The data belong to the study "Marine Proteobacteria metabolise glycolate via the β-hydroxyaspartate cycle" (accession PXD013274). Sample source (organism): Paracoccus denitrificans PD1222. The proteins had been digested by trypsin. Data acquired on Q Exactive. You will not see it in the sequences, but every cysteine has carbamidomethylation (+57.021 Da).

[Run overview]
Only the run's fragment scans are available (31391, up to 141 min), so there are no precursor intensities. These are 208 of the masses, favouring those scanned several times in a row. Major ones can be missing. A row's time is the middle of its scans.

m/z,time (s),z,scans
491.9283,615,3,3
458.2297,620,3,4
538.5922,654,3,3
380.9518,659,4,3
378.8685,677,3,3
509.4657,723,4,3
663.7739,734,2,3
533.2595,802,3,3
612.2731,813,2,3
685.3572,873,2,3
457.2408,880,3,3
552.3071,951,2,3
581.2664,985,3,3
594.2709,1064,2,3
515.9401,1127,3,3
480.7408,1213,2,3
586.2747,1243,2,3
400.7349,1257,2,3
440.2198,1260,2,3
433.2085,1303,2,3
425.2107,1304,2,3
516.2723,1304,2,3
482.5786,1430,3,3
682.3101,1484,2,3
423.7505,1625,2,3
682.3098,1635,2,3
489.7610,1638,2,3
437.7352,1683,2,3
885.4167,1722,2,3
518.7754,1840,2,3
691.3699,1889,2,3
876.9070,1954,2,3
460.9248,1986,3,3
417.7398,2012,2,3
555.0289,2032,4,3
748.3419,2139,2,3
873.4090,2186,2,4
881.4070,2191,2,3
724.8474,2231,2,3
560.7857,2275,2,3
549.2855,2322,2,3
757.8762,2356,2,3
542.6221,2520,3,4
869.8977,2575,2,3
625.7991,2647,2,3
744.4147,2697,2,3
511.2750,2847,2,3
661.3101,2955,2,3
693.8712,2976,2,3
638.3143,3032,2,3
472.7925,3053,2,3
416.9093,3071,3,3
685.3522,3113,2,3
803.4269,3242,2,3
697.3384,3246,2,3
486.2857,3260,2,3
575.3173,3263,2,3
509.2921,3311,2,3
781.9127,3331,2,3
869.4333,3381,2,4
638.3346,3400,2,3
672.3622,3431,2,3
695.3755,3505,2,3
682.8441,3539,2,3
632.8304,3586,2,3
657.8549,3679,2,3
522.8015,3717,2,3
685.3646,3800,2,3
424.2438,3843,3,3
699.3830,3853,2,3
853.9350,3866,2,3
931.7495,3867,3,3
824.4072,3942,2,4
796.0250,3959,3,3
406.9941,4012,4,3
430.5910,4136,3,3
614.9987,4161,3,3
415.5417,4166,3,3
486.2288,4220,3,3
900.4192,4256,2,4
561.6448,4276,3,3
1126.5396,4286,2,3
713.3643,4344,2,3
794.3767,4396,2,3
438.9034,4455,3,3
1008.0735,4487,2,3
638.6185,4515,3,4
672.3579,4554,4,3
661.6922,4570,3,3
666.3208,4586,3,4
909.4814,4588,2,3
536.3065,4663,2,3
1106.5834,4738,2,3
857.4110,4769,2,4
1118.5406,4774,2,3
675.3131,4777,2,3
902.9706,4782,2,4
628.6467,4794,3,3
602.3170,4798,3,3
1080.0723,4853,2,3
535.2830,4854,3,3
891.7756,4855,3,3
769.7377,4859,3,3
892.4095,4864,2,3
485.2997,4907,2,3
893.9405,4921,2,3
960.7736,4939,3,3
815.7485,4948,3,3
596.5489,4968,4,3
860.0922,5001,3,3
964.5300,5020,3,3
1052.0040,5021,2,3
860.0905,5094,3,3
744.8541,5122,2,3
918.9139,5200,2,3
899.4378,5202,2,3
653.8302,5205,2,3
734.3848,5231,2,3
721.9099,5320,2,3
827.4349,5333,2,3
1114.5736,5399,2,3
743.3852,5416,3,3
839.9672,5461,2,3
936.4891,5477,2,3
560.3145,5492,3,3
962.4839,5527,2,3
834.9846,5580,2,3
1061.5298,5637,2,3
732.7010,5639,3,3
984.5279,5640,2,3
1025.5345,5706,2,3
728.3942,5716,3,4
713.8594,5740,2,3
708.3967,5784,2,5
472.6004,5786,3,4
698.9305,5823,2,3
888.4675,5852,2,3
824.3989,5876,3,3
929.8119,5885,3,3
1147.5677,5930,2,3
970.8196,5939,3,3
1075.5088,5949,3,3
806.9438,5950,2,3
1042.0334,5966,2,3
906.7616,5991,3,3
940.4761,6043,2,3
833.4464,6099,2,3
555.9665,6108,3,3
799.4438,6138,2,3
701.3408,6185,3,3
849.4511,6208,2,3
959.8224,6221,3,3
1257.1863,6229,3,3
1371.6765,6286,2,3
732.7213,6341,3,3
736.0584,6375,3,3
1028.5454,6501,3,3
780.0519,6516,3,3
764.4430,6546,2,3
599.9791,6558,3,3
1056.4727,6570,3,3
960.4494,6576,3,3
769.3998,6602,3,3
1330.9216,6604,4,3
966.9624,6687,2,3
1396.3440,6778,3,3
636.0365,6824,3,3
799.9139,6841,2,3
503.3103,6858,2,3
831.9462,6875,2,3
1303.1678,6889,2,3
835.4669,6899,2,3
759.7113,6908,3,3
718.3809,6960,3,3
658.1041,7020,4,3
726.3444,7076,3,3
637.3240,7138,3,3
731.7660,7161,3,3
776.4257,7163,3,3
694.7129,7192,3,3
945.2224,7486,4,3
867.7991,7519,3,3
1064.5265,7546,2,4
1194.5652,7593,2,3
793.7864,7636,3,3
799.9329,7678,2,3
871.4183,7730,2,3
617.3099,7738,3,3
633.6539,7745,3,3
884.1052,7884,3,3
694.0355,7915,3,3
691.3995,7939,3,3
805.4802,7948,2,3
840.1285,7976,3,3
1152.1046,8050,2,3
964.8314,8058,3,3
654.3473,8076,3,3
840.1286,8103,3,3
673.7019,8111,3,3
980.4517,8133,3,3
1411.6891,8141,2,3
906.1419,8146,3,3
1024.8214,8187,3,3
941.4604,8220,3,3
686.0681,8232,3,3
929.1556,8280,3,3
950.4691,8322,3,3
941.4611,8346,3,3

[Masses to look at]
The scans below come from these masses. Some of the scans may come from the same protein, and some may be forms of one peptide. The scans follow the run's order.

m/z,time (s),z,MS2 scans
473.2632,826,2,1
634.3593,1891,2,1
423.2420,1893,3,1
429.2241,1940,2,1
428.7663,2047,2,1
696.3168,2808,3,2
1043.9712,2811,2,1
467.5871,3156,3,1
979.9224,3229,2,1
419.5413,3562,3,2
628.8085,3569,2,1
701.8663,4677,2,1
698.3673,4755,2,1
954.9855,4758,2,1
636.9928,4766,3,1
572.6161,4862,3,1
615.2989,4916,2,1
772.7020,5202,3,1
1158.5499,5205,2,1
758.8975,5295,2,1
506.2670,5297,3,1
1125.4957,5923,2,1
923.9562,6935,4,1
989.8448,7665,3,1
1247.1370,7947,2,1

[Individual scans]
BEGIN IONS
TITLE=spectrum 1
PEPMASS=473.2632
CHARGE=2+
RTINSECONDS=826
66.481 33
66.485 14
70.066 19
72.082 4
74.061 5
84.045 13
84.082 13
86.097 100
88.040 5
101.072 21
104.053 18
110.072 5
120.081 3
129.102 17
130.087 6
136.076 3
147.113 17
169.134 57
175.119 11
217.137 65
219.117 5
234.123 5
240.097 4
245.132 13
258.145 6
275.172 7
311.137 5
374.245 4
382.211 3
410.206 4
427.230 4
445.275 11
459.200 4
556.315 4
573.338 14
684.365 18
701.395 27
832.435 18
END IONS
Explained peaks: y1 = 147.113 | y2 = 275.172 | y4 = 445.275 | y5 = 573.338 | y6 = 701.395 | y7 = 832.435 | b2 = 245.132 | y1-18 = 129.102 | y1-17 = 130.087 | y2-17 = 258.145 | y6-17 = 684.365 | a2 = 217.137 | int. QQAV = 427.230 | int. MQQA = 459.200 | Imm-V = 72.082 | Imm-Q-17 = 84.045 | Imm-K-17 = 84.082 | Imm-L/I = 86.097 | Imm-Q = 101.072 | Imm-M = 104.053
Interpretation: IMQQAVQK
Match probability: 99%

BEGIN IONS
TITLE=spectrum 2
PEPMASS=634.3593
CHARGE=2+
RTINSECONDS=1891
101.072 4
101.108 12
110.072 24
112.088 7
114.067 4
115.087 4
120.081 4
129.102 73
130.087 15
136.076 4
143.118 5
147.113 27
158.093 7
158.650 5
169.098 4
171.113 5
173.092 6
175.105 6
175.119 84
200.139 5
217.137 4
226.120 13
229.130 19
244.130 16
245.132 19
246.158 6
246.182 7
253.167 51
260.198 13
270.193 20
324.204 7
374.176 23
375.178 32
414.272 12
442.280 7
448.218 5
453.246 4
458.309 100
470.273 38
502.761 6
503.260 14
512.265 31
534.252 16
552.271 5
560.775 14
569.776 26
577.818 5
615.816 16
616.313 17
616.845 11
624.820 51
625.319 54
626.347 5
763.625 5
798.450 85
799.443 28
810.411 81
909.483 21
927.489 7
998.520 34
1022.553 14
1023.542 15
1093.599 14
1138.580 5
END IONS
Explained peaks: y1 = 175.119 | y2 = 246.158 | y4 = 458.309 | y8 = 798.450 | y9 = 927.489 | y10 = 998.520 | y11^2 = 577.818 | b2 = 270.193 | b4 = 470.273 | b8 = 810.411 | b9 = 909.483 | b10 = 1022.553 | b11 = 1093.599 | y1-17 = 158.093 | y2-17 = 229.130 | b2-17 = 253.167 | b3-17 = 324.204 | b4-17 = 453.246 | a4 = 442.280 | int. PA = 169.098 | int. PAG = 226.120 | Imm-R-17 = 112.088
Interpretation: LRAEPAGDVLAR
Match probability: 99%

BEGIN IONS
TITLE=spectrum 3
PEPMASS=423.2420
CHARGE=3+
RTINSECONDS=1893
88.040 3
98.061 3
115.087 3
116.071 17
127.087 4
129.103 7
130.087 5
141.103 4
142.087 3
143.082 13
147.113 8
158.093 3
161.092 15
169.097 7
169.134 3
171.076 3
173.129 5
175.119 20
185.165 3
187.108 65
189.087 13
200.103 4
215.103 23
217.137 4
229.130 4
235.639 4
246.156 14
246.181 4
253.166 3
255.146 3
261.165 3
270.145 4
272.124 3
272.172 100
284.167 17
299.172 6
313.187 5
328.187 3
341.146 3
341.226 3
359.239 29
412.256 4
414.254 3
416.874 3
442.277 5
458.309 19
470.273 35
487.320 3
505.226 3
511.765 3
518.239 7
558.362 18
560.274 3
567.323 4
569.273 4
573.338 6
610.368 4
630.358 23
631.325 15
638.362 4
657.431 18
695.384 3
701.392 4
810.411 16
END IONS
The same neutral mass as scan 2, in a different charge state and at about the same time. The peaks in common include that scan's b4, b8, y1, y2 and y4.
Explained peaks: y1 = 175.119 | y2 = 246.156 | y3 = 359.239 | y4 = 458.309 | y5 = 573.338 | y6 = 630.358 | y7 = 701.392 | b3 = 341.226 | b4 = 470.273 | b4^2 = 235.639 | b5 = 567.323 | b5^2 = 284.167 | b6 = 638.362 | b7 = 695.384 | b8 = 810.411 | y1-17 = 158.093 | y2-17 = 229.130 | b2-17 = 253.166 | b2-17^2 = 127.087 | a4 = 442.277 | a6 = 610.368 | int. GDV = 272.124 | int. DVL = 328.187 | int. PAGD = 341.146 | Imm-D = 88.040
Interpretation: LRAEPAGDVLAR
Match probability: 99%

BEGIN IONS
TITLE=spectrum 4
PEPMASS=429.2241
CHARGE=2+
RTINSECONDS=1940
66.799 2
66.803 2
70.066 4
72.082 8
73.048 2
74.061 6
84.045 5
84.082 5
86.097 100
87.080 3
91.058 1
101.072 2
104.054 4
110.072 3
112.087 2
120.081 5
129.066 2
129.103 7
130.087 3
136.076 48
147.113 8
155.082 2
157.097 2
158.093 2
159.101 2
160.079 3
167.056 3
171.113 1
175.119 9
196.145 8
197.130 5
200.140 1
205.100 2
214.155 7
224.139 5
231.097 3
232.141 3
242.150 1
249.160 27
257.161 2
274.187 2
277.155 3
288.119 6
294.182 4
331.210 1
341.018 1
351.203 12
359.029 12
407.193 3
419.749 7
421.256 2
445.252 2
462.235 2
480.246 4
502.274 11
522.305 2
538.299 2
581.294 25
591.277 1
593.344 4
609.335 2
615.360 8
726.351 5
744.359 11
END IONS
Explained peaks: y1 = 147.113 | y2 = 294.182 | y3 = 351.203 | y4 = 480.246 | y5 = 581.294 | y6 = 744.359 | b2 = 277.155 | y1-18 = 129.103 | y1-17 = 130.087 | y4-18 = 462.235 | y6-18 = 726.351 | a2 = 249.160 | int. TE = 231.097 | int. TEG = 288.119 | Imm-T = 74.061 | Imm-E-18 = 84.045 | Imm-K-17 = 84.082 | Imm-L/I = 86.097 | Imm-F = 120.081 | Imm-Y = 136.076
Interpretation: LYTEGFK
Match probability: 99%
Probably co-isolated: QLLGNVGR, charge 2, m/z 428.75; its peaks: y1 = 175.119 | y2 = 232.141 | b2 = 242.150 | y3 = 331.210 | y4 = 445.252 | y5 = 502.274 | y6 = 615.360

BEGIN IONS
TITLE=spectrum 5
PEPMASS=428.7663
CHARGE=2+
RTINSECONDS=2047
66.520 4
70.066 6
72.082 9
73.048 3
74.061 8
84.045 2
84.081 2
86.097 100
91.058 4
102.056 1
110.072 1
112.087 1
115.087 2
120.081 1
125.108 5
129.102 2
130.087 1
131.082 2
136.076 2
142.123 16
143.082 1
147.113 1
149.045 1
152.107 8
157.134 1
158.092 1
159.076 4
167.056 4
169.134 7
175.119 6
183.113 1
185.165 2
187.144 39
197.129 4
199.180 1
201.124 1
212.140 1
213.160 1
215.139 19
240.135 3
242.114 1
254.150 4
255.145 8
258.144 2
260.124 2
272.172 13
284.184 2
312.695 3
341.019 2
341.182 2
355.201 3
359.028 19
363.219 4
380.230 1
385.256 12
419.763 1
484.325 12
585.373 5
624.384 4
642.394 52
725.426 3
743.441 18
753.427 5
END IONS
Explained peaks: y1 = 175.119 | y2 = 272.172 | y3 = 385.256 | y4 = 484.325 | y5 = 585.373 | y6 = 642.394 | y7 = 743.441 | b2 = 215.139 | y1-17 = 158.092 | y2-17 = 255.145 | y5-18^2 = 284.184 | y6-18 = 624.384 | y6-18^2 = 312.695 | y7-18 = 725.426 | y7-18^2 = 363.219 | b2-18 = 197.129 | b3-18 = 254.150 | b4-18 = 355.201 | a2 = 187.144 | precursor-18^2 = 419.763 | int. TG-28 = 131.082 | int. TG = 159.076 | int. TV-18 = 183.113 | int. VI-28 = 185.165 | int. TV = 201.124 | int. VI = 213.160 | int. GTV-18 = 240.135 | int. TGT-18 = 242.114 | int. GTV = 258.144 | int. TGT = 260.124 | Imm-P = 70.066 | Imm-V = 72.082 | Imm-T = 74.061 | Imm-L/I = 86.097 | Imm-R-17 = 112.087
Interpretation: LTGTVIPR
Match probability: 99%

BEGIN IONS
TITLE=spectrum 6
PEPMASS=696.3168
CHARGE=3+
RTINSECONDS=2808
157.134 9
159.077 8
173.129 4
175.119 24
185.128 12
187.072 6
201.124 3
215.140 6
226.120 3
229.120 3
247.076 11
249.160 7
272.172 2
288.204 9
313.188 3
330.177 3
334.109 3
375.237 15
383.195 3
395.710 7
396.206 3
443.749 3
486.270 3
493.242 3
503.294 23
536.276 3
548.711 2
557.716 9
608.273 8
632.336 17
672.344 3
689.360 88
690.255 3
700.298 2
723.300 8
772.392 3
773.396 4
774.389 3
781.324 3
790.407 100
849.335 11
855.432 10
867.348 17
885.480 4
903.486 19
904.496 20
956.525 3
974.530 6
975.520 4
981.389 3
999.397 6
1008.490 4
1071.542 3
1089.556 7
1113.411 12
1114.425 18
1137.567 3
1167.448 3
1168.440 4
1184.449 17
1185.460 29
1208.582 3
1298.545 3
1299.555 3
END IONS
Explained peaks: y1 = 175.119 | y2 = 288.204 | y3 = 375.237 | y4 = 503.294 | y5 = 632.336 | y6 = 689.360 | y7 = 790.407 | y7^2 = 395.710 | y8 = 903.486 | y9 = 974.530 | y10 = 1089.556 | b3 = 330.177 | b4 = 493.242 | b5 = 608.273 | b6 = 723.300 | b8 = 867.348 | b10 = 1113.411 | b11 = 1184.449 | y4-17 = 486.270 | y7-18 = 772.392 | y8-18 = 885.480 | y9-18 = 956.525 | y10-18 = 1071.542 | y10-18^2 = 536.276 | b2-17 = 226.120 | b8-18 = 849.335 | int. AL-28 = 157.134 | int. TG = 159.077 | int. SI-28 = 173.129 | int. AL = 185.128 | int. DA = 187.072 | int. SI = 201.124 | int. LT = 215.140 | int. MD = 247.076 | int. SMD = 334.109 | y8 iso1 = 904.496
Interpretation: KNSYDDGSMDALTGEQSIR
Match probability: 99%

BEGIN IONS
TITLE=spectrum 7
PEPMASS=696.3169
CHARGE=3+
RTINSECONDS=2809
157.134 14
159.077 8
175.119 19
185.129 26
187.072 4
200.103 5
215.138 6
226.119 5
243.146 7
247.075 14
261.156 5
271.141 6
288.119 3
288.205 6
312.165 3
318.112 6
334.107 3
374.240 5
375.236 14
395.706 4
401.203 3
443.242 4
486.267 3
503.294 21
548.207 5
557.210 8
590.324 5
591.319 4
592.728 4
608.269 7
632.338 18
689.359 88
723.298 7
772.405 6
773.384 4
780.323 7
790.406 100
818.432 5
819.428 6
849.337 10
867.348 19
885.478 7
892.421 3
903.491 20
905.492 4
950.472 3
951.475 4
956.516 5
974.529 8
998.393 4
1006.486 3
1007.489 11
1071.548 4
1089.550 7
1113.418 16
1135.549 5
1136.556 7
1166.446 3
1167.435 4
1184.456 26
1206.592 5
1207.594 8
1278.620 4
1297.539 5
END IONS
Same precursor as scan 6 and at about the same time. Shared peaks include scan 6's y4, y5, y6, y7, y7^2, y8, y9 and y10.
Explained peaks: y1 = 175.119 | y2 = 288.205 | y3 = 375.236 | y4 = 503.294 | y5 = 632.338 | y6 = 689.359 | y7 = 790.406 | y7^2 = 395.706 | y8 = 903.491 | y9 = 974.529 | y10 = 1089.550 | b2 = 243.146 | b5 = 608.269 | b6 = 723.298 | b7 = 780.323 | b8 = 867.348 | b9 = 998.393 | b10 = 1113.418 | b10^2 = 557.210 | b11 = 1184.456 | b11^2 = 592.728 | b12 = 1297.539 | y4-17 = 486.267 | y7-18 = 772.405 | y7-17 = 773.384 | y8-18 = 885.478 | y8-18^2 = 443.242 | y9-18 = 956.516 | y10-18 = 1071.548 | b2-17 = 226.119 | b3-18 = 312.165 | b8-18 = 849.337 | b10-18^2 = 548.207 | b11-18 = 1166.446 | b11-17 = 1167.435 | int. AL-28 = 157.134 | int. TG = 159.077 | int. AL = 185.129 | int. DA = 187.072 | int. LT = 215.138 | int. MD = 247.075 | int. TGE = 288.119 | int. MDA = 318.112 | int. SMD = 334.107 | int. DALT = 401.203
Interpretation: KNSYDDGSMDALTGEQSIR
Match probability: 99%

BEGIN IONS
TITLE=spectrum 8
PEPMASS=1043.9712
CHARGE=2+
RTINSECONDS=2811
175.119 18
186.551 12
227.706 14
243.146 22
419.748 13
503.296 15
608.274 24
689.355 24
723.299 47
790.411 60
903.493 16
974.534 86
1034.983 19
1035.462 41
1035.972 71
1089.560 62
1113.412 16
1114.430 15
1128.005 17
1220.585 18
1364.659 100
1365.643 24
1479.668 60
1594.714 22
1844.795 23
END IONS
Same neutral mass as scan 6, at another charge and at about the same time. Shared peaks include scan 6's b10, y1, y4, y6, y7, y8, y9 and y10.
Explained peaks: y1 = 175.119 | y4 = 503.296 | y6 = 689.355 | y7 = 790.411 | y8 = 903.493 | y9 = 974.534 | y10 = 1089.560 | y11 = 1220.585 | y13 = 1364.659 | y14 = 1479.668 | y15 = 1594.714 | y17 = 1844.795 | b2 = 243.146 | b5 = 608.274 | b6 = 723.299 | b10 = 1113.412 | precursor-18^2 = 1034.983 | precursor-17^2 = 1035.462 | precursor-17^2 iso1 = 1035.972
Interpretation: KNSYDDGSMDALTGEQSIR
Match probability: 99%

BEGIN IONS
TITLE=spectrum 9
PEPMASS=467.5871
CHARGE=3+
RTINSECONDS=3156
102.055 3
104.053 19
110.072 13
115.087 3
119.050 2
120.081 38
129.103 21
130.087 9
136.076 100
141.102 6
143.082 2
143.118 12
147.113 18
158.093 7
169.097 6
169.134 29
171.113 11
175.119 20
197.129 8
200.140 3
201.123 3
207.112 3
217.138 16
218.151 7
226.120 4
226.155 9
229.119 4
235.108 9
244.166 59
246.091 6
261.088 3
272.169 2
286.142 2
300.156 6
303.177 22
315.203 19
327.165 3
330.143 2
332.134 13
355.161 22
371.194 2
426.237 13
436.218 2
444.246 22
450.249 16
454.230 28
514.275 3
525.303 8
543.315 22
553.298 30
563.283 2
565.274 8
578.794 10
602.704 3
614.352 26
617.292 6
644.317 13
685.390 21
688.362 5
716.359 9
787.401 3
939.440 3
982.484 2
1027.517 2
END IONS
Explained peaks: y1 = 147.113 | y2 = 244.166 | y3 = 315.203 | y4 = 444.246 | y5 = 543.315 | y6 = 614.352 | y7 = 685.390 | b2 = 197.129 | b5 = 454.230 | b6 = 553.298 | b7 = 716.359 | b8 = 787.401 | y1-18 = 129.103 | y1-17 = 130.087 | y2-18 = 226.155 | y4-18 = 426.237 | y5-18 = 525.303 | b5-18 = 436.218 | a2 = 169.134 | int. AA-28 = 115.087 | int. PA-28 = 141.102 | int. AA = 143.082 | int. AV-28 = 143.118 | int. PA = 169.097 | int. AV = 171.113 | int. EV-28 = 201.123 | int. YA-28 = 207.112 | int. PAG = 226.120 | int. EV = 229.119 | int. YA = 235.108 | int. GEV = 286.142 | int. AVE = 300.156 | int. PAGE = 355.161 | int. AAVE = 371.194 | int. PAGEVY = 617.292 | Imm-E = 102.055 | Imm-Y = 136.076
Interpretation: VPAGEVYAAVEAPK
Match probability: 99%

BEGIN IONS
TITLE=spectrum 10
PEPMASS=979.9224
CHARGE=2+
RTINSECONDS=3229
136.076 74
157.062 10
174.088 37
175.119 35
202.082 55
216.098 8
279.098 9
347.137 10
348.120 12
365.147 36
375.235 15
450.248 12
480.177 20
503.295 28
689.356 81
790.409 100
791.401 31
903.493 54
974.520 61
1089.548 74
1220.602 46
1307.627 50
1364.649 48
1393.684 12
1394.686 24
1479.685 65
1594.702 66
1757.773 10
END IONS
Compared with scan 8, this peptide measures about 128.10 Da lighter. Recurring here: scan 8's y7, y8, y9, y10, y11, y13, y14 and y15. Moved by the same mass: scan 8's b5 to 480.177 (b4 here).
Explained peaks: y1 = 175.119 | y3 = 375.235 | y4 = 503.295 | y6 = 689.356 | y7 = 790.409 | y8 = 903.493 | y9 = 974.520 | y10 = 1089.548 | y11 = 1220.602 | y12 = 1307.627 | y13 = 1364.649 | y14 = 1479.685 | y15 = 1594.702 | y16 = 1757.773 | b2 = 202.082 | b3 = 365.147 | b4 = 480.177 | b3-18 = 347.137 | b3-17 = 348.120 | a2 = 174.088 | int. QS = 216.098 | int. YD = 279.098 | Imm-Y = 136.076
Interpretation: NSYDDGSMDALTGEQSIR
Match probability: 99%

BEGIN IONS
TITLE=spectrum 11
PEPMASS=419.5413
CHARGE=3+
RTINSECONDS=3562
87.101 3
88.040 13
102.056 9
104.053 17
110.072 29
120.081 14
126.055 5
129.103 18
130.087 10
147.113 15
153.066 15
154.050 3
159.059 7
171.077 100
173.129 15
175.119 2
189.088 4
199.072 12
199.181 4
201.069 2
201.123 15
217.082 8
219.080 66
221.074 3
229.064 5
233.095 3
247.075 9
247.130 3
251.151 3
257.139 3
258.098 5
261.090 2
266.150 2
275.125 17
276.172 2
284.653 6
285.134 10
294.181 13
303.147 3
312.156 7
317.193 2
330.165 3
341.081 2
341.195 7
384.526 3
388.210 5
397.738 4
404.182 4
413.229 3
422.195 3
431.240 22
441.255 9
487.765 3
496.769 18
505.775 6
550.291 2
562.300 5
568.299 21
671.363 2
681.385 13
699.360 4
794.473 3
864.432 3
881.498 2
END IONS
Explained peaks: y1 = 147.113 | y2 = 294.181 | y3 = 431.240 | y4 = 568.299 | y4^2 = 284.653 | y5 = 681.385 | y5^2 = 341.195 | y6 = 794.473 | y6^2 = 397.738 | y7 = 881.498 | y7^2 = 441.255 | y8^2 = 505.775 | b2 = 247.075 | y1-18 = 129.103 | y1-17 = 130.087 | y2-18 = 276.172 | y3-18 = 413.229 | y4-18 = 550.291 | y8-18^2 = 496.769 | b2-18 = 229.064 | a1 = 88.040 | a2 = 219.080 | int. SL-28 = 173.129 | int. ES-28 = 189.088 | int. ES-18 = 199.072 | int. SL = 201.123 | int. ES = 217.082 | int. ME-28 = 233.095 | int. HH-28 = 247.130 | int. IH = 251.151 | int. HF-28 = 257.139 | int. ME = 261.090 | int. HH = 275.125 | int. HF = 285.134 | int. ESL-18 = 312.156 | int. ESL = 330.165 | int. IHH = 388.210 | int. HHF = 422.195 | Imm-E = 102.056 | Imm-M = 104.053 | Imm-H = 110.072 | Imm-F = 120.081
Interpretation: DMESLIHHFK
Match probability: 99%

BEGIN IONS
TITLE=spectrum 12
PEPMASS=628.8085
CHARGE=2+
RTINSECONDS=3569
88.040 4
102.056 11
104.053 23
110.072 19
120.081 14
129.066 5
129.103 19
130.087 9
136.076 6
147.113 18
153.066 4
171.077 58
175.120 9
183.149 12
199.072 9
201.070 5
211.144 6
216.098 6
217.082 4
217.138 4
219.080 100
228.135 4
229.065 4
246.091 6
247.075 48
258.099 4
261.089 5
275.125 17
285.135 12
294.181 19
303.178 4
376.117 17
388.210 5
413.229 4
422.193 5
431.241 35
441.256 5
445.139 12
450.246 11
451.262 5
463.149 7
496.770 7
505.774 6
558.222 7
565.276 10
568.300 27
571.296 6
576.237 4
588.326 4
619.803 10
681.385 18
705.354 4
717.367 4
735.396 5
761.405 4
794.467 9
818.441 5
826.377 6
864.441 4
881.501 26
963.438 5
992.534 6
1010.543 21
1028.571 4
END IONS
The same neutral mass as scan 11, in a different charge state and at about the same time. Recurring here: scan 11's y2, y3, y4, y5, y6, y7, y7^2 and y8^2.
Explained peaks: y1 = 147.113 | y2 = 294.181 | y3 = 431.241 | y4 = 568.300 | y5 = 681.385 | y6 = 794.467 | y7 = 881.501 | y7^2 = 441.256 | y8 = 1010.543 | y8^2 = 505.774 | y9^2 = 571.296 | b2 = 247.075 | b3 = 376.117 | b4 = 463.149 | b5 = 576.237 | b7 = 826.377 | b8 = 963.438 | y1-18 = 129.103 | y1-17 = 130.087 | y3-18 = 413.229 | y8-18 = 992.534 | y8-18^2 = 496.770 | b2-18 = 229.065 | b4-18 = 445.139 | b5-18 = 558.222 | a1 = 88.040 | a2 = 219.080 | precursor-18^2 = 619.803 | int. ES-18 = 199.072 | int. ES = 217.082 | int. ME = 261.089 | int. HH = 275.125 | int. HF = 285.135 | int. IHH = 388.210 | int. HHF = 422.193 | Imm-E = 102.056 | Imm-M = 104.053 | Imm-H = 110.072 | Imm-F = 120.081
Interpretation: DMESLIHHFK
Match probability: 99%

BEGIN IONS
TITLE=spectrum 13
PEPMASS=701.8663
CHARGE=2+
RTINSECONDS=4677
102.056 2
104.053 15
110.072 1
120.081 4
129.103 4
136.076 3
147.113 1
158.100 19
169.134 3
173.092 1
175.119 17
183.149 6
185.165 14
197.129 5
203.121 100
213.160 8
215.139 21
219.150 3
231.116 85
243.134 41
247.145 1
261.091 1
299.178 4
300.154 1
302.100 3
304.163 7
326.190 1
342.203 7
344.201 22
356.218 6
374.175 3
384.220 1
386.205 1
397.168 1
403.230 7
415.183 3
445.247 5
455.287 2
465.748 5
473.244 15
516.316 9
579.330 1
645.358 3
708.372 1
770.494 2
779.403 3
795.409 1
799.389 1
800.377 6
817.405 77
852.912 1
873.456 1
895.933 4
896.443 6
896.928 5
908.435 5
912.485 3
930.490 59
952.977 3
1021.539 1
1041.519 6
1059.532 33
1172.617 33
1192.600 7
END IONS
Explained peaks: y1 = 175.119 | y2 = 304.163 | y3 = 403.230 | y4 = 516.316 | y5 = 645.358 | y7 = 817.405 | y8 = 930.490 | y8^2 = 465.748 | y9 = 1059.532 | y10 = 1172.617 | b2 = 231.116 | b3 = 344.201 | b4 = 473.244 | y3-17 = 386.205 | y7-18 = 799.389 | y7-17 = 800.377 | y8-18 = 912.485 | y9-18 = 1041.519 | b3-18 = 326.190 | a2 = 203.121 | a4 = 445.247 | int. VL-28 = 185.165 | int. VL = 213.160 | int. LE-28 = 215.139 | int. LE = 243.134 | int. GEI = 300.154 | int. DGE = 302.100 | int. VLE = 342.203 | int. LEL = 356.218 | int. ELDG = 415.183 | int. VLEL = 455.287 | Imm-E = 102.056 | Imm-M = 104.053
Interpretation: MVLELDGEIVER
Match probability: 99%

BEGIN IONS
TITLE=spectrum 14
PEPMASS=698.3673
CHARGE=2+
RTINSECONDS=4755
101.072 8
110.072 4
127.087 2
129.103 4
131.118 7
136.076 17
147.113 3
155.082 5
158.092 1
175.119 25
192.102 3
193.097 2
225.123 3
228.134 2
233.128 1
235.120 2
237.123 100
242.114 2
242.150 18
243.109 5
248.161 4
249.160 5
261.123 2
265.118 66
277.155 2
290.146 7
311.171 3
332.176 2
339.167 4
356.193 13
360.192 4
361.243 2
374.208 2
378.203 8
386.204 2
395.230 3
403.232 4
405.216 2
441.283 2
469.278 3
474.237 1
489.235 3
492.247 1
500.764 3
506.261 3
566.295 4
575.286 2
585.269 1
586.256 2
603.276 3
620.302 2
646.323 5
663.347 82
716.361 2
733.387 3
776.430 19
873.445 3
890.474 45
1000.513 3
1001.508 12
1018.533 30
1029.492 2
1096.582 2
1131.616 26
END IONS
Explained peaks: y1 = 175.119 | y2 = 290.146 | y3 = 403.232 | y4 = 566.295 | y5 = 663.347 | y5^2 = 332.176 | y6 = 776.430 | y7 = 890.474 | y8 = 1018.533 | y9 = 1131.616 | b2 = 265.118 | b3 = 378.203 | b4 = 506.261 | b5 = 620.302 | b6 = 733.387 | y1-17 = 158.092 | y3-17 = 386.204 | y5-17 = 646.323 | y7-17 = 873.445 | y8-18 = 1000.513 | y8-17 = 1001.508 | y8-18^2 = 500.764 | b3-18 = 360.192 | b4-17 = 489.235 | b5-17 = 603.276 | b6-17 = 716.361 | a2 = 237.123 | int. NL = 228.134 | int. PY-28 = 233.128 | int. LQ = 242.150 | int. QN = 243.109 | int. YL-28 = 249.160 | int. PY = 261.123 | int. YL = 277.155 | int. LQN = 356.193 | int. LPY = 374.208 | int. YLQ = 405.216 | int. LQNL = 469.278 | Imm-Q = 101.072 | Imm-Y = 136.076
Interpretation: TYLQNLPYLDR
Match probability: 99%

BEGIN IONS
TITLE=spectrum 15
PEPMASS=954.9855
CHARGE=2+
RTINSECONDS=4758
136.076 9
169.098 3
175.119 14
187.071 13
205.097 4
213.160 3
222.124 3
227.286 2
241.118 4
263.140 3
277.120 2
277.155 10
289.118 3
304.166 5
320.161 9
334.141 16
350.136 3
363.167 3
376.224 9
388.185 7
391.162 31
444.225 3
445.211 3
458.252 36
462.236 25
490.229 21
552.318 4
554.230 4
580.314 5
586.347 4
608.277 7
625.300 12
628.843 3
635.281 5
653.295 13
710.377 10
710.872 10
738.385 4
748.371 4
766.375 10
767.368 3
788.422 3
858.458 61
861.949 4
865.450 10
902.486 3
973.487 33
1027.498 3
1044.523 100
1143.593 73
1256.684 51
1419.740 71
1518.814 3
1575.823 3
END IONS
Explained peaks: y1 = 175.119 | y3 = 458.252 | y4 = 586.347 | y7 = 858.458 | y8 = 973.487 | y9 = 1044.523 | y10 = 1143.593 | y11 = 1256.684 | y11^2 = 628.843 | y12 = 1419.740 | y12^2 = 710.377 | y13 = 1518.814 | y14 = 1575.823 | y14^2 = 788.422 | y15^2 = 861.949 | b2 = 187.071 | b3 = 334.141 | b4 = 391.162 | b5 = 490.229 | b6 = 653.295 | b7 = 766.375 | b8 = 865.450 | y9-17 = 1027.498 | b6-18 = 635.281 | b7-18 = 748.371 | a4 = 363.167 | a5 = 462.236 | a6 = 625.300 | a7 = 738.385 | int. FG = 205.097 | int. LV = 213.160 | int. VY = 263.140 | int. EF = 277.120 | int. YL = 277.155 | int. FGV = 304.166 | int. GVY = 320.161 | int. VYL = 376.224 | Imm-Y = 136.076
Interpretation: GEFGVYLVADGTNKPWR
Match probability: 99%

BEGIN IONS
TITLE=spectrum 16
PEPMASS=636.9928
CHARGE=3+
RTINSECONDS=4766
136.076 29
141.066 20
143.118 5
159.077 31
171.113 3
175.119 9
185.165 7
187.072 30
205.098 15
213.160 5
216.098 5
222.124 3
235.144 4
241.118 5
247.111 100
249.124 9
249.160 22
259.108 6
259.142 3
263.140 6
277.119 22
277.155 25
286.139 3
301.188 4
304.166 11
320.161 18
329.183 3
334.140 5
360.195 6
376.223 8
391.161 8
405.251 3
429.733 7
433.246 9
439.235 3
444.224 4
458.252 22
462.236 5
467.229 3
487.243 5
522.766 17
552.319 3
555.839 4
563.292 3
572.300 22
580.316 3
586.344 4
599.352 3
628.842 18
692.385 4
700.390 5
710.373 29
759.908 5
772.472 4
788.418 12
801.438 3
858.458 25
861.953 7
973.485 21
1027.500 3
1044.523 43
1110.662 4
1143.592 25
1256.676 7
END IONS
The same neutral mass as scan 15, in a different charge state and at about the same time. Recurring here: that scan's y8, y9, y10, y11, y11^2, y12^2, y14^2 and y15^2.
Explained peaks: y1 = 175.119 | y3 = 458.252 | y4 = 586.344 | y5 = 700.390 | y6 = 801.438 | y7 = 858.458 | y7^2 = 429.733 | y8 = 973.485 | y8^2 = 487.243 | y9 = 1044.523 | y9^2 = 522.766 | y10 = 1143.592 | y10^2 = 572.300 | y11 = 1256.676 | y11^2 = 628.842 | y12^2 = 710.373 | y13^2 = 759.908 | y14^2 = 788.418 | y15^2 = 861.953 | b2 = 187.072 | b3 = 334.140 | b4 = 391.161 | y9-17 = 1027.500 | y10-18^2 = 563.292 | a2 = 159.077 | int. VA-28 = 143.118 | int. VA = 171.113 | int. LV-28 = 185.165 | int. FG = 205.098 | int. LV = 213.160 | int. TN = 216.098 | int. VY-28 = 235.144 | int. EF-28 = 249.124 | int. YL-28 = 249.160 | int. EF-18 = 259.108 | int. VY = 263.140 | int. EF = 277.119 | int. YL = 277.155 | int. VAD = 286.139 | int. FGV = 304.166 | int. GVY = 320.161 | int. VYL = 376.223 | int. GVYL = 433.246 | int. FGVY = 467.229 | Imm-Y = 136.076
Interpretation: GEFGVYLVADGTNKPWR
Match probability: 99%

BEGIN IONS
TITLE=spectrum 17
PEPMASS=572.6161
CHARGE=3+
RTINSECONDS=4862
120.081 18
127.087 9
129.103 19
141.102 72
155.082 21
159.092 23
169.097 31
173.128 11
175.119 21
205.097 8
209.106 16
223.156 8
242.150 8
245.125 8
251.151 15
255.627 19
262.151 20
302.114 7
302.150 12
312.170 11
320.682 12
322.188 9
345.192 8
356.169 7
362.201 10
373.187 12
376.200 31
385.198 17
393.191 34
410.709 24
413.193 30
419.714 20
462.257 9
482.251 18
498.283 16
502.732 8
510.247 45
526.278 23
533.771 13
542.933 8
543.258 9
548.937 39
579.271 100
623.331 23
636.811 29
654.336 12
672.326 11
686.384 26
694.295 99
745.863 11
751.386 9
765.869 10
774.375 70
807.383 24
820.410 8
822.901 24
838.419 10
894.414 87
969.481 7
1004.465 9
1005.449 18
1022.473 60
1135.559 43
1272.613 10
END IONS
Explained peaks: y1 = 175.119 | y2 = 262.151 | y3 = 393.191 | y4 = 579.271 | y5 = 694.295 | y6 = 807.383 | y7 = 894.414 | y8 = 1022.473 | y9 = 1135.559 | y10 = 1272.613 | y10^2 = 636.811 | y11^2 = 672.326 | y12^2 = 745.863 | y13^2 = 774.375 | y14^2 = 822.901 | y14^3 = 548.937 | b2 = 169.097 | b4 = 373.187 | y2-17 = 245.125 | y8-18 = 1004.465 | y8-17 = 1005.449 | y8-18^2 = 502.732 | y13-17^2 = 765.869 | a2 = 141.102 | a4 = 345.192 | int. PG-28 = 127.087 | int. PG = 155.082 | int. GF = 205.097 | int. HL-28 = 223.156 | int. LQ = 242.150 | int. HL = 251.151 | int. DW = 302.114 | int. PGF = 302.150 | int. AHL = 322.188 | int. GFAH = 413.193 | int. PGFAH = 510.247 | int. PGFAHL = 623.331 | Imm-F = 120.081 | Imm-W = 159.092
Interpretation: APGFAHLQSIDWMSR
Match probability: 99%

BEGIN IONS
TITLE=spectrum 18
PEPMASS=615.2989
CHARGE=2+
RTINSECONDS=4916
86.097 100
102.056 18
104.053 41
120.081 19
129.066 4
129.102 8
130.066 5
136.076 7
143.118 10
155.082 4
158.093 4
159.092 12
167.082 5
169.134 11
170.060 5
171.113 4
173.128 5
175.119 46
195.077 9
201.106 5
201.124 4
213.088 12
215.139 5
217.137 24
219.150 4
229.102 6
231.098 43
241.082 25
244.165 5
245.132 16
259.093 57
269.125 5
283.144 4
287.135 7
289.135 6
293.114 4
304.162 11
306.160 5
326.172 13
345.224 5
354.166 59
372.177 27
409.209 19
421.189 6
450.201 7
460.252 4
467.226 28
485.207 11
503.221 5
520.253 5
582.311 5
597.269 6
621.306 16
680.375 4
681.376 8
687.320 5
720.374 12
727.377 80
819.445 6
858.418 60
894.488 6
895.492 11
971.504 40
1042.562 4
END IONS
Explained peaks: y1 = 175.119 | y2 = 304.162 | y3 = 467.226 | y5 = 727.377 | y6 = 858.418 | y7 = 971.504 | b2 = 259.093 | b3 = 372.177 | b4 = 503.221 | y1-17 = 158.093 | y2-17 = 287.135 | y3-17 = 450.201 | y4-17 = 597.269 | b2-18 = 241.082 | b3-18 = 354.166 | b4-18 = 485.207 | a1 = 102.056 | a2 = 231.098 | int. LM-28 = 217.137 | int. LM = 245.132 | int. YE = 293.114 | Imm-L/I = 86.097 | Imm-M = 104.053 | Imm-F = 120.081 | Imm-Y = 136.076
Interpretation: EELMIFYER
Match probability: 99%

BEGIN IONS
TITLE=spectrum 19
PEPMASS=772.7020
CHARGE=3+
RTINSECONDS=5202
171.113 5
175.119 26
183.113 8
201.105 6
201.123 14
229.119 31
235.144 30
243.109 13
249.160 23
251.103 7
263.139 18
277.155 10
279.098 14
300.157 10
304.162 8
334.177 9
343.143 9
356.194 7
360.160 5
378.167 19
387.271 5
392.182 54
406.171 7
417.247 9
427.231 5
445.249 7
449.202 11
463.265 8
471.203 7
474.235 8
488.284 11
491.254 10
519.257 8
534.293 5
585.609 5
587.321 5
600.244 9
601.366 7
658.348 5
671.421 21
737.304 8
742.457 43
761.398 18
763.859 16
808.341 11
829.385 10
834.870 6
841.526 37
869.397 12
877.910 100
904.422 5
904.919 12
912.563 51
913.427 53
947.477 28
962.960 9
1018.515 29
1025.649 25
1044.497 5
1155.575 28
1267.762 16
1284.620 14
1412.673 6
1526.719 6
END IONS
Explained peaks: y1 = 175.119 | y2 = 304.162 | y3 = 417.247 | y4 = 488.284 | y5 = 601.366 | y6 = 761.398 | y7 = 947.477 | y8 = 1018.515 | y9 = 1155.575 | y10 = 1284.620 | y11 = 1412.673 | y12 = 1526.719 | y12^2 = 763.859 | y13^2 = 829.385 | y14^2 = 877.910 | y15^2 = 913.427 | y16^2 = 962.960 | y17^2 = 1044.497 | b2 = 229.119 | b3 = 392.182 | b4 = 491.254 | b8 = 904.422 | y14-17^2 = 869.397 | y15-17^2 = 904.919 | a2 = 201.123 | int. VA = 171.113 | int. YV-28 = 235.144 | int. NQ = 243.109 | int. DY-28 = 251.103 | int. YV = 263.139 | int. DY = 279.098 | int. PMN = 343.143 | int. DYV = 378.167 | int. DYVA = 449.202 | int. PMNQ = 471.203 | int. PMNQE = 600.244 | int. PMNQEH = 737.304
Interpretation: LDYVAPMNQEHAWCLAIER
Match probability: 99%
Probably co-isolated: LYGGQLAVAGNIIVR, charge 2, m/z 772.45; its peaks: b2 = 277.155 | b3 = 334.177 | y3 = 387.271 | b5 = 519.257 | y6 = 671.421 | y7 = 742.457 | y8 = 841.526 | y9 = 912.563 | y10 = 1025.649

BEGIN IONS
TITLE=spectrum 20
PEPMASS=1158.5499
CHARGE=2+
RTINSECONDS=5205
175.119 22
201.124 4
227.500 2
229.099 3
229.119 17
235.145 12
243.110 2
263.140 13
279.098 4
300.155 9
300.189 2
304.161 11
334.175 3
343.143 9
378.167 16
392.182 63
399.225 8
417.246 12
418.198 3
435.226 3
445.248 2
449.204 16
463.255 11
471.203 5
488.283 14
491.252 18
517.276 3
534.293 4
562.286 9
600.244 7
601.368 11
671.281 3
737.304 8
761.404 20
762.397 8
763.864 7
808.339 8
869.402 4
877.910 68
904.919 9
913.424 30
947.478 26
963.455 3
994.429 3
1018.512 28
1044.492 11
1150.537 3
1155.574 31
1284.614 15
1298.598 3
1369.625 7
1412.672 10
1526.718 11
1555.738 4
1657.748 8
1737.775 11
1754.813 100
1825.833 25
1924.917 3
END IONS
Same neutral mass as scan 19, in a different charge state and at about the same time. Recurring here: scan 19's y9, y10, y11, y12, y12^2, y14^2, y15^2 and y17^2.
Explained peaks: y1 = 175.119 | y2 = 304.161 | y3 = 417.246 | y4 = 488.283 | y5 = 601.368 | y6 = 761.404 | y7 = 947.478 | y8 = 1018.512 | y9 = 1155.574 | y10 = 1284.614 | y11 = 1412.672 | y12 = 1526.718 | y12^2 = 763.864 | y13 = 1657.748 | y14 = 1754.813 | y14^2 = 877.910 | y15 = 1825.833 | y15^2 = 913.424 | y16 = 1924.917 | y17^2 = 1044.492 | b2 = 229.119 | b3 = 392.182 | b4 = 491.252 | b5 = 562.286 | b11 = 1298.598 | b12 = 1369.625 | y14-17 = 1737.775 | y14-17^2 = 869.402 | y15-17^2 = 904.919 | a2 = 201.124 | a4 = 463.255 | a5 = 534.293 | int. PM = 229.099 | int. YV-28 = 235.145 | int. NQ = 243.110 | int. YV = 263.140 | int. DY = 279.098 | int. YVA = 334.175 | int. PMN = 343.143 | int. DYV = 378.167 | int. DYVA = 449.204 | int. PMNQ = 471.203 | int. PMNQE = 600.244 | int. PMNQEH = 737.304
Interpretation: LDYVAPMNQEHAWCLAIER
Match probability: 99%

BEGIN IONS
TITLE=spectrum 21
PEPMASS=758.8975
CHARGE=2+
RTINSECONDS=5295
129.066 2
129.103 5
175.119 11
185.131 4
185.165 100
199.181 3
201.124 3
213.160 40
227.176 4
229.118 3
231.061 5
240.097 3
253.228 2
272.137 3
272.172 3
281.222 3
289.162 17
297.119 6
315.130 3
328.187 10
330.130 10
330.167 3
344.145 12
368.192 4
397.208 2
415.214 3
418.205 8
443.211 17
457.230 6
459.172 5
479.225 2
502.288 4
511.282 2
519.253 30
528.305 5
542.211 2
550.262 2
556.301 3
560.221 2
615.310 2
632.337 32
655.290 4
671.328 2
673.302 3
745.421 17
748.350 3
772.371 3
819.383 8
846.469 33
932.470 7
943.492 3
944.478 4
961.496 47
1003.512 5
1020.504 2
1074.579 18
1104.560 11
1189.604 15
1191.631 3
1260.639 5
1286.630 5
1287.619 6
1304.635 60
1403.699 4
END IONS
Explained peaks: y1 = 175.119 | y2 = 289.162 | y3 = 418.205 | y4 = 519.253 | y5 = 632.337 | y6 = 745.421 | y7 = 846.469 | y8 = 961.496 | y9 = 1074.579 | y10 = 1189.604 | y11 = 1304.635 | y12 = 1403.699 | b2 = 213.160 | b3 = 328.187 | b4 = 443.211 | b5 = 556.301 | b6 = 671.328 | b7 = 772.371 | y2-17 = 272.137 | y5-17 = 615.310 | y8-18 = 943.492 | y11-18 = 1286.630 | y11-17 = 1287.619 | a2 = 185.165 | a5 = 528.305 | int. LL-28 = 199.181 | int. DL-28 = 201.124 | int. LL = 227.176 | int. DL = 229.118 | int. DD = 231.061 | int. VDD = 330.130 | int. LDT = 330.167 | int. DDL = 344.145 | int. DDLD = 459.172
Interpretation: LVDDLDTLLTENR
Match probability: 99%
Probably co-isolated: EQGVTAIAMDMVPR, charge 2, m/z 759.38; its peaks: y2 = 272.172 | b3 = 315.130 | y6 = 748.350 | y7 = 819.383 | y8 = 932.470 | y9 = 1003.512 | y10 = 1104.560 | y12 = 1260.639

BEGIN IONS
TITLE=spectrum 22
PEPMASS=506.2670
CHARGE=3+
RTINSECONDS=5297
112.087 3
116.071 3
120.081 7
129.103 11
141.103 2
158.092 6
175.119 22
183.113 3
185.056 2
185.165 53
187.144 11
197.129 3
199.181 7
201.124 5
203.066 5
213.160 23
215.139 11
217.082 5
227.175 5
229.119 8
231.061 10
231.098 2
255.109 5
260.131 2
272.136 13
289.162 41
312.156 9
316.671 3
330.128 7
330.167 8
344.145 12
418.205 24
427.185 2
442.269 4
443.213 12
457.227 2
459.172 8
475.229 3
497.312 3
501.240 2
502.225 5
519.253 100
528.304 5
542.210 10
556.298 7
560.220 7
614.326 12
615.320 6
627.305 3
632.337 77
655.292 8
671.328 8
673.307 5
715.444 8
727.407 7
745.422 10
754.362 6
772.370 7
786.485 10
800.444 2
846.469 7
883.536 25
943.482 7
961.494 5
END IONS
The same neutral mass as scan 21, in a different charge state and at about the same time. Shared peaks include scan 21's y1, y2, y3, y4, y5, y6, y7 and y8.
Explained peaks: y1 = 175.119 | y2 = 289.162 | y3 = 418.205 | y4 = 519.253 | y4^2 = 260.131 | y5 = 632.337 | y5^2 = 316.671 | y6 = 745.422 | y7 = 846.469 | y8 = 961.494 | b2 = 213.160 | b4 = 443.213 | b5 = 556.298 | b6 = 671.328 | b7 = 772.370 | y1-17 = 158.092 | y2-17 = 272.136 | y4-18 = 501.240 | y4-17 = 502.225 | y5-18 = 614.326 | y6-18 = 727.407 | y8-18 = 943.482 | b7-18 = 754.362 | a2 = 185.165 | a5 = 528.304 | int. TL-28 = 187.144 | int. TL-18 = 197.129 | int. LL-28 = 199.181 | int. DL-28 = 201.124 | int. DD-28 = 203.066 | int. TL = 215.139 | int. DT = 217.082 | int. LL = 227.175 | int. DL = 229.119 | int. DD = 231.061 | int. TE = 231.098 | int. LDT-18 = 312.156 | int. VDD = 330.128 | int. LDT = 330.167 | int. DDL = 344.145 | int. DDLD = 459.172 | Imm-R-17 = 112.087
Interpretation: LVDDLDTLLTENR
Match probability: 99%

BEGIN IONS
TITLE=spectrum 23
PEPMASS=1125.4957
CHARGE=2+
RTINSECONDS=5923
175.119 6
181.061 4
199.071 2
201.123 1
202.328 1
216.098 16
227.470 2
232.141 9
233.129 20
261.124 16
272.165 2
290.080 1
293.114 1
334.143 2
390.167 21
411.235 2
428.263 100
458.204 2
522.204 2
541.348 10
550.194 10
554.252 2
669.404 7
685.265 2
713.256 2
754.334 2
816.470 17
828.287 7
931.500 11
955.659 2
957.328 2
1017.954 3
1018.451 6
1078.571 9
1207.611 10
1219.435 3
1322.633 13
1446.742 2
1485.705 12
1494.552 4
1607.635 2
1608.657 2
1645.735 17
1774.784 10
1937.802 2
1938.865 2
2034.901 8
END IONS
Explained peaks: y1 = 175.119 | y2 = 232.141 | y4 = 428.263 | y5 = 541.348 | y6 = 669.404 | y7 = 816.470 | y8 = 931.500 | y9 = 1078.571 | y10 = 1207.611 | y11 = 1322.633 | y12 = 1485.705 | y13 = 1645.735 | y14 = 1774.784 | y16 = 2034.901 | y16^2 = 1017.954 | b2 = 216.098 | y4-17 = 411.235 | b2-17 = 199.071 | b4-18 = 458.204 | int. PY-28 = 233.129 | int. PY = 261.124 | int. EC = 290.080 | int. YE = 293.114 | int. PYE = 390.167 | int. PYEC = 550.194 | int. PYECYD = 828.287 | y16^2 iso1 = 1018.451
Interpretation: SQPYECYDEFDFQIPVGR
Match probability: 99%

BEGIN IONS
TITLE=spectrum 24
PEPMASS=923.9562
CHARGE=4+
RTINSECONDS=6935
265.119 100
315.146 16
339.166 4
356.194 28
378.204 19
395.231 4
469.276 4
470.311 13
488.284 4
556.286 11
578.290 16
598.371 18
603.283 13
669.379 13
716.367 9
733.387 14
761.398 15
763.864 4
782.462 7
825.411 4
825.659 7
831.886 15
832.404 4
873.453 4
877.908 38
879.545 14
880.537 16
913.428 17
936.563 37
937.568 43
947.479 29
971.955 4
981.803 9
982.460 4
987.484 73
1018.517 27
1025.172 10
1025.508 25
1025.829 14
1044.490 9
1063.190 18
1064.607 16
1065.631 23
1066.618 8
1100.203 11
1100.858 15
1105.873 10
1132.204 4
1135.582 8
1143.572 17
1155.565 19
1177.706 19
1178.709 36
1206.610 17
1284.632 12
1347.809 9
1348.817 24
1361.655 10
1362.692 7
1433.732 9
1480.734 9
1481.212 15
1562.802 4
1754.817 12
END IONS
Relative to scan 20, the neutral mass is about 1376.71 Da heavier. Recurring here: that scan's y8, y9, y10, y12^2, y14, y14^2, y15^2 and y17^2.
Explained peaks: y4 = 488.284 | y6 = 761.398 | y7 = 947.479 | y8 = 1018.517 | y9 = 1155.565 | y9^2 = 578.290 | y10 = 1284.632 | y12^2 = 763.864 | y14 = 1754.817 | y14^2 = 877.908 | y15^2 = 913.428 | y17^2 = 1044.490 | y24^2 = 1480.734 | y24^3 = 987.484 | y25^3 = 1025.172 | y26^3 = 1063.190 | y27^3 = 1105.873 | y28^3 = 1143.572 | b2 = 265.119 | b3 = 378.204 | b6 = 733.387 | b5-17 = 603.283 | b6-17 = 716.367 | int. LQN = 356.194 | int. LQNL = 469.276 | y25^3 iso1 = 1025.508
Interpretation: TYLQNLPYLDRLDYVAPMNQEHAWCLAIER
Match probability: 99%
Probably co-isolated: AIWQGILQGPLAGAPVVR, charge 2, m/z 923.54; its peaks: y4 = 470.311 | b5 = 556.286 | y6 = 598.371 | b7 = 782.462 | y9 = 879.545 | y10 = 936.563 | y12 = 1177.706 | y14 = 1347.809

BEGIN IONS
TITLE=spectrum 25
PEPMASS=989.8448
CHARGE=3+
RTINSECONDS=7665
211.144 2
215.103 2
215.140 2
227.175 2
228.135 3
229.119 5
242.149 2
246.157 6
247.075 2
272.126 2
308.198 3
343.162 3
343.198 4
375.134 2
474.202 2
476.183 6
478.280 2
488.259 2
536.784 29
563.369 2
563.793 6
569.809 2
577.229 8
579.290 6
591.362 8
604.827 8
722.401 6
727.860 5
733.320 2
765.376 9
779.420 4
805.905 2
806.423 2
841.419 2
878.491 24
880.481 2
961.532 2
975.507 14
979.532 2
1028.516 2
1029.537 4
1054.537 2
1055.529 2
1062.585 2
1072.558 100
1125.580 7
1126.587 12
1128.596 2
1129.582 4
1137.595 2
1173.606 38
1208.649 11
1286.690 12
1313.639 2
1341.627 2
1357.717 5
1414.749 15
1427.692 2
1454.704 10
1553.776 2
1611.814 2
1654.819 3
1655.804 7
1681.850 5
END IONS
Explained peaks: y2 = 246.157 | y5 = 579.290 | y6 = 765.376 | y8 = 975.507 | y8^2 = 488.259 | y9 = 1072.558 | y9^2 = 536.784 | y10 = 1173.606 | y11 = 1286.690 | y12 = 1357.717 | y13 = 1414.749 | b2 = 227.175 | b4 = 478.280 | b5 = 591.362 | b6 = 722.401 | b7 = 779.420 | b8 = 878.491 | b9 = 979.532 | b11 = 1137.595 | b12 = 1208.649 | b12^2 = 604.827 | b14 = 1454.704 | b14^2 = 727.860 | b15 = 1553.776 | b16^2 = 805.905 | b17 = 1681.850 | b17^2 = 841.419 | y9-18 = 1054.537 | y9-17 = 1055.529 | y15-17 = 1611.814 | y15-17^2 = 806.423 | b9-18 = 961.532 | b10-18 = 1062.585 | a5 = 563.369 | int. PL = 211.144 | int. DV = 215.103 | int. LT = 215.140 | int. LN = 228.135 | int. GAL = 242.149 | int. MD = 247.075 | int. DVG = 272.126 | int. PPL = 308.198 | int. DVGA = 343.162 | int. GALT = 343.198 | int. GAMD = 375.134
Interpretation: ILNHLMGVTTGAMDVGALTPPLWGFEAR
Match probability: 99%

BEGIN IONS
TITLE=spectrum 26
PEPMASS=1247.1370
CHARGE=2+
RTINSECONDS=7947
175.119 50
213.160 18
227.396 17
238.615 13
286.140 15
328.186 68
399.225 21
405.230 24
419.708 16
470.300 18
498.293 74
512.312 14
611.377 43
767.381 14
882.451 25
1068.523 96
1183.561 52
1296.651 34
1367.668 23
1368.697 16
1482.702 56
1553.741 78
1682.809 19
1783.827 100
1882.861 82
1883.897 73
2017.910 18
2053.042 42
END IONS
Explained peaks: y1 = 175.119 | y3 = 405.230 | y8 = 882.451 | y9 = 1068.523 | y10 = 1183.561 | y11 = 1296.651 | y12 = 1367.668 | y13 = 1482.702 | y14 = 1553.741 | y15 = 1682.809 | y16 = 1783.827 | b2 = 213.160 | b3 = 328.186 | b5 = 498.293 | b6 = 611.377 | a5 = 470.300 | int. DIG = 286.140 | int. DIGI = 399.225
Interpretation: LVDIGIVTEADALDWGYTGVMVR
Match probability: 99%

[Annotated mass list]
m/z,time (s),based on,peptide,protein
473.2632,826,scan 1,IMQQAVQK,nuoD (or a close relative)
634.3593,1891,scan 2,LRAEPAGDVLAR,nuoD (or a close relative)
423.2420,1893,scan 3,LRAEPAGDVLAR,nuoD (or a close relative)
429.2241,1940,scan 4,LYTEGFK,nuoD (or a close relative)
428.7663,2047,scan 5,LTGTVIPR,nuoD (or a close relative)
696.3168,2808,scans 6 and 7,KNSYDDGSMDALTGEQSIR,nuoD
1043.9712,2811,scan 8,KNSYDDGSMDALTGEQSIR,nuoD
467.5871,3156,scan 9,VPAGEVYAAVEAPK,nuoD
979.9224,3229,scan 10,NSYDDGSMDALTGEQSIR,nuoD
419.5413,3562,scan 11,DMESLIHHFK,nuoD (or a close relative)
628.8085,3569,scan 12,DMESLIHHFK,nuoD (or a close relative)
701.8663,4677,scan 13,MVLELDGEIVER,nuoD (or a close relative)
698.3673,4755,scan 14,TYLQNLPYLDR,nuoD (or a close relative)
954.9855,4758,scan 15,GEFGVYLVADGTNKPWR,nuoD (or a close relative)
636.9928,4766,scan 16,GEFGVYLVADGTNKPWR,nuoD (or a close relative)
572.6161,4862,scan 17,APGFAHLQSIDWMSR,nuoD (or a close relative)
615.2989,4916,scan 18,EELMIFYER,nuoD (or a close relative)
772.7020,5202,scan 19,LDYVAPMNQEHAWCLAIER,nuoD (or a close relative)
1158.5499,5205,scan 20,LDYVAPMNQEHAWCLAIER,nuoD (or a close relative)
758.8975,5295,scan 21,LVDDLDTLLTENR,nuoD (or a close relative)
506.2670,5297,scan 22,LVDDLDTLLTENR,nuoD (or a close relative)
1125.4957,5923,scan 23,SQPYECYDEFDFQIPVGR,nuoD (or a close relative)
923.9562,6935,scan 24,TYLQNLPYLDRLDYVAPMNQEHAWCLAIER,nuoD (or a close relative)
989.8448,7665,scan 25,ILNHLMGVTTGAMDVGALTPPLWGFEAR,nuoD (or a close relative)
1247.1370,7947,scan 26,LVDIGIVTEADALDWGYTGVMVR,nuoD (or a close relative)

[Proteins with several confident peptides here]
- Scans 1, 2, 3, 4, 5, 6, 7, 8, 9, 10, 11, 12, 13, 14, 15, 16, 17, 18, 19, 20, 21, 22, 23, 24, 25 and 26: 19 peptides of NADH-quinone oxidoreductase subunit D (nuoD, A1B495). These scans cover residues 7-25, 44-55, 75-112, 127-163, 201-213, 219-241, 252-269, 290-309, 323-370 and 375-389 of its 412 residues. 16 of the peptides could also come from a close relative.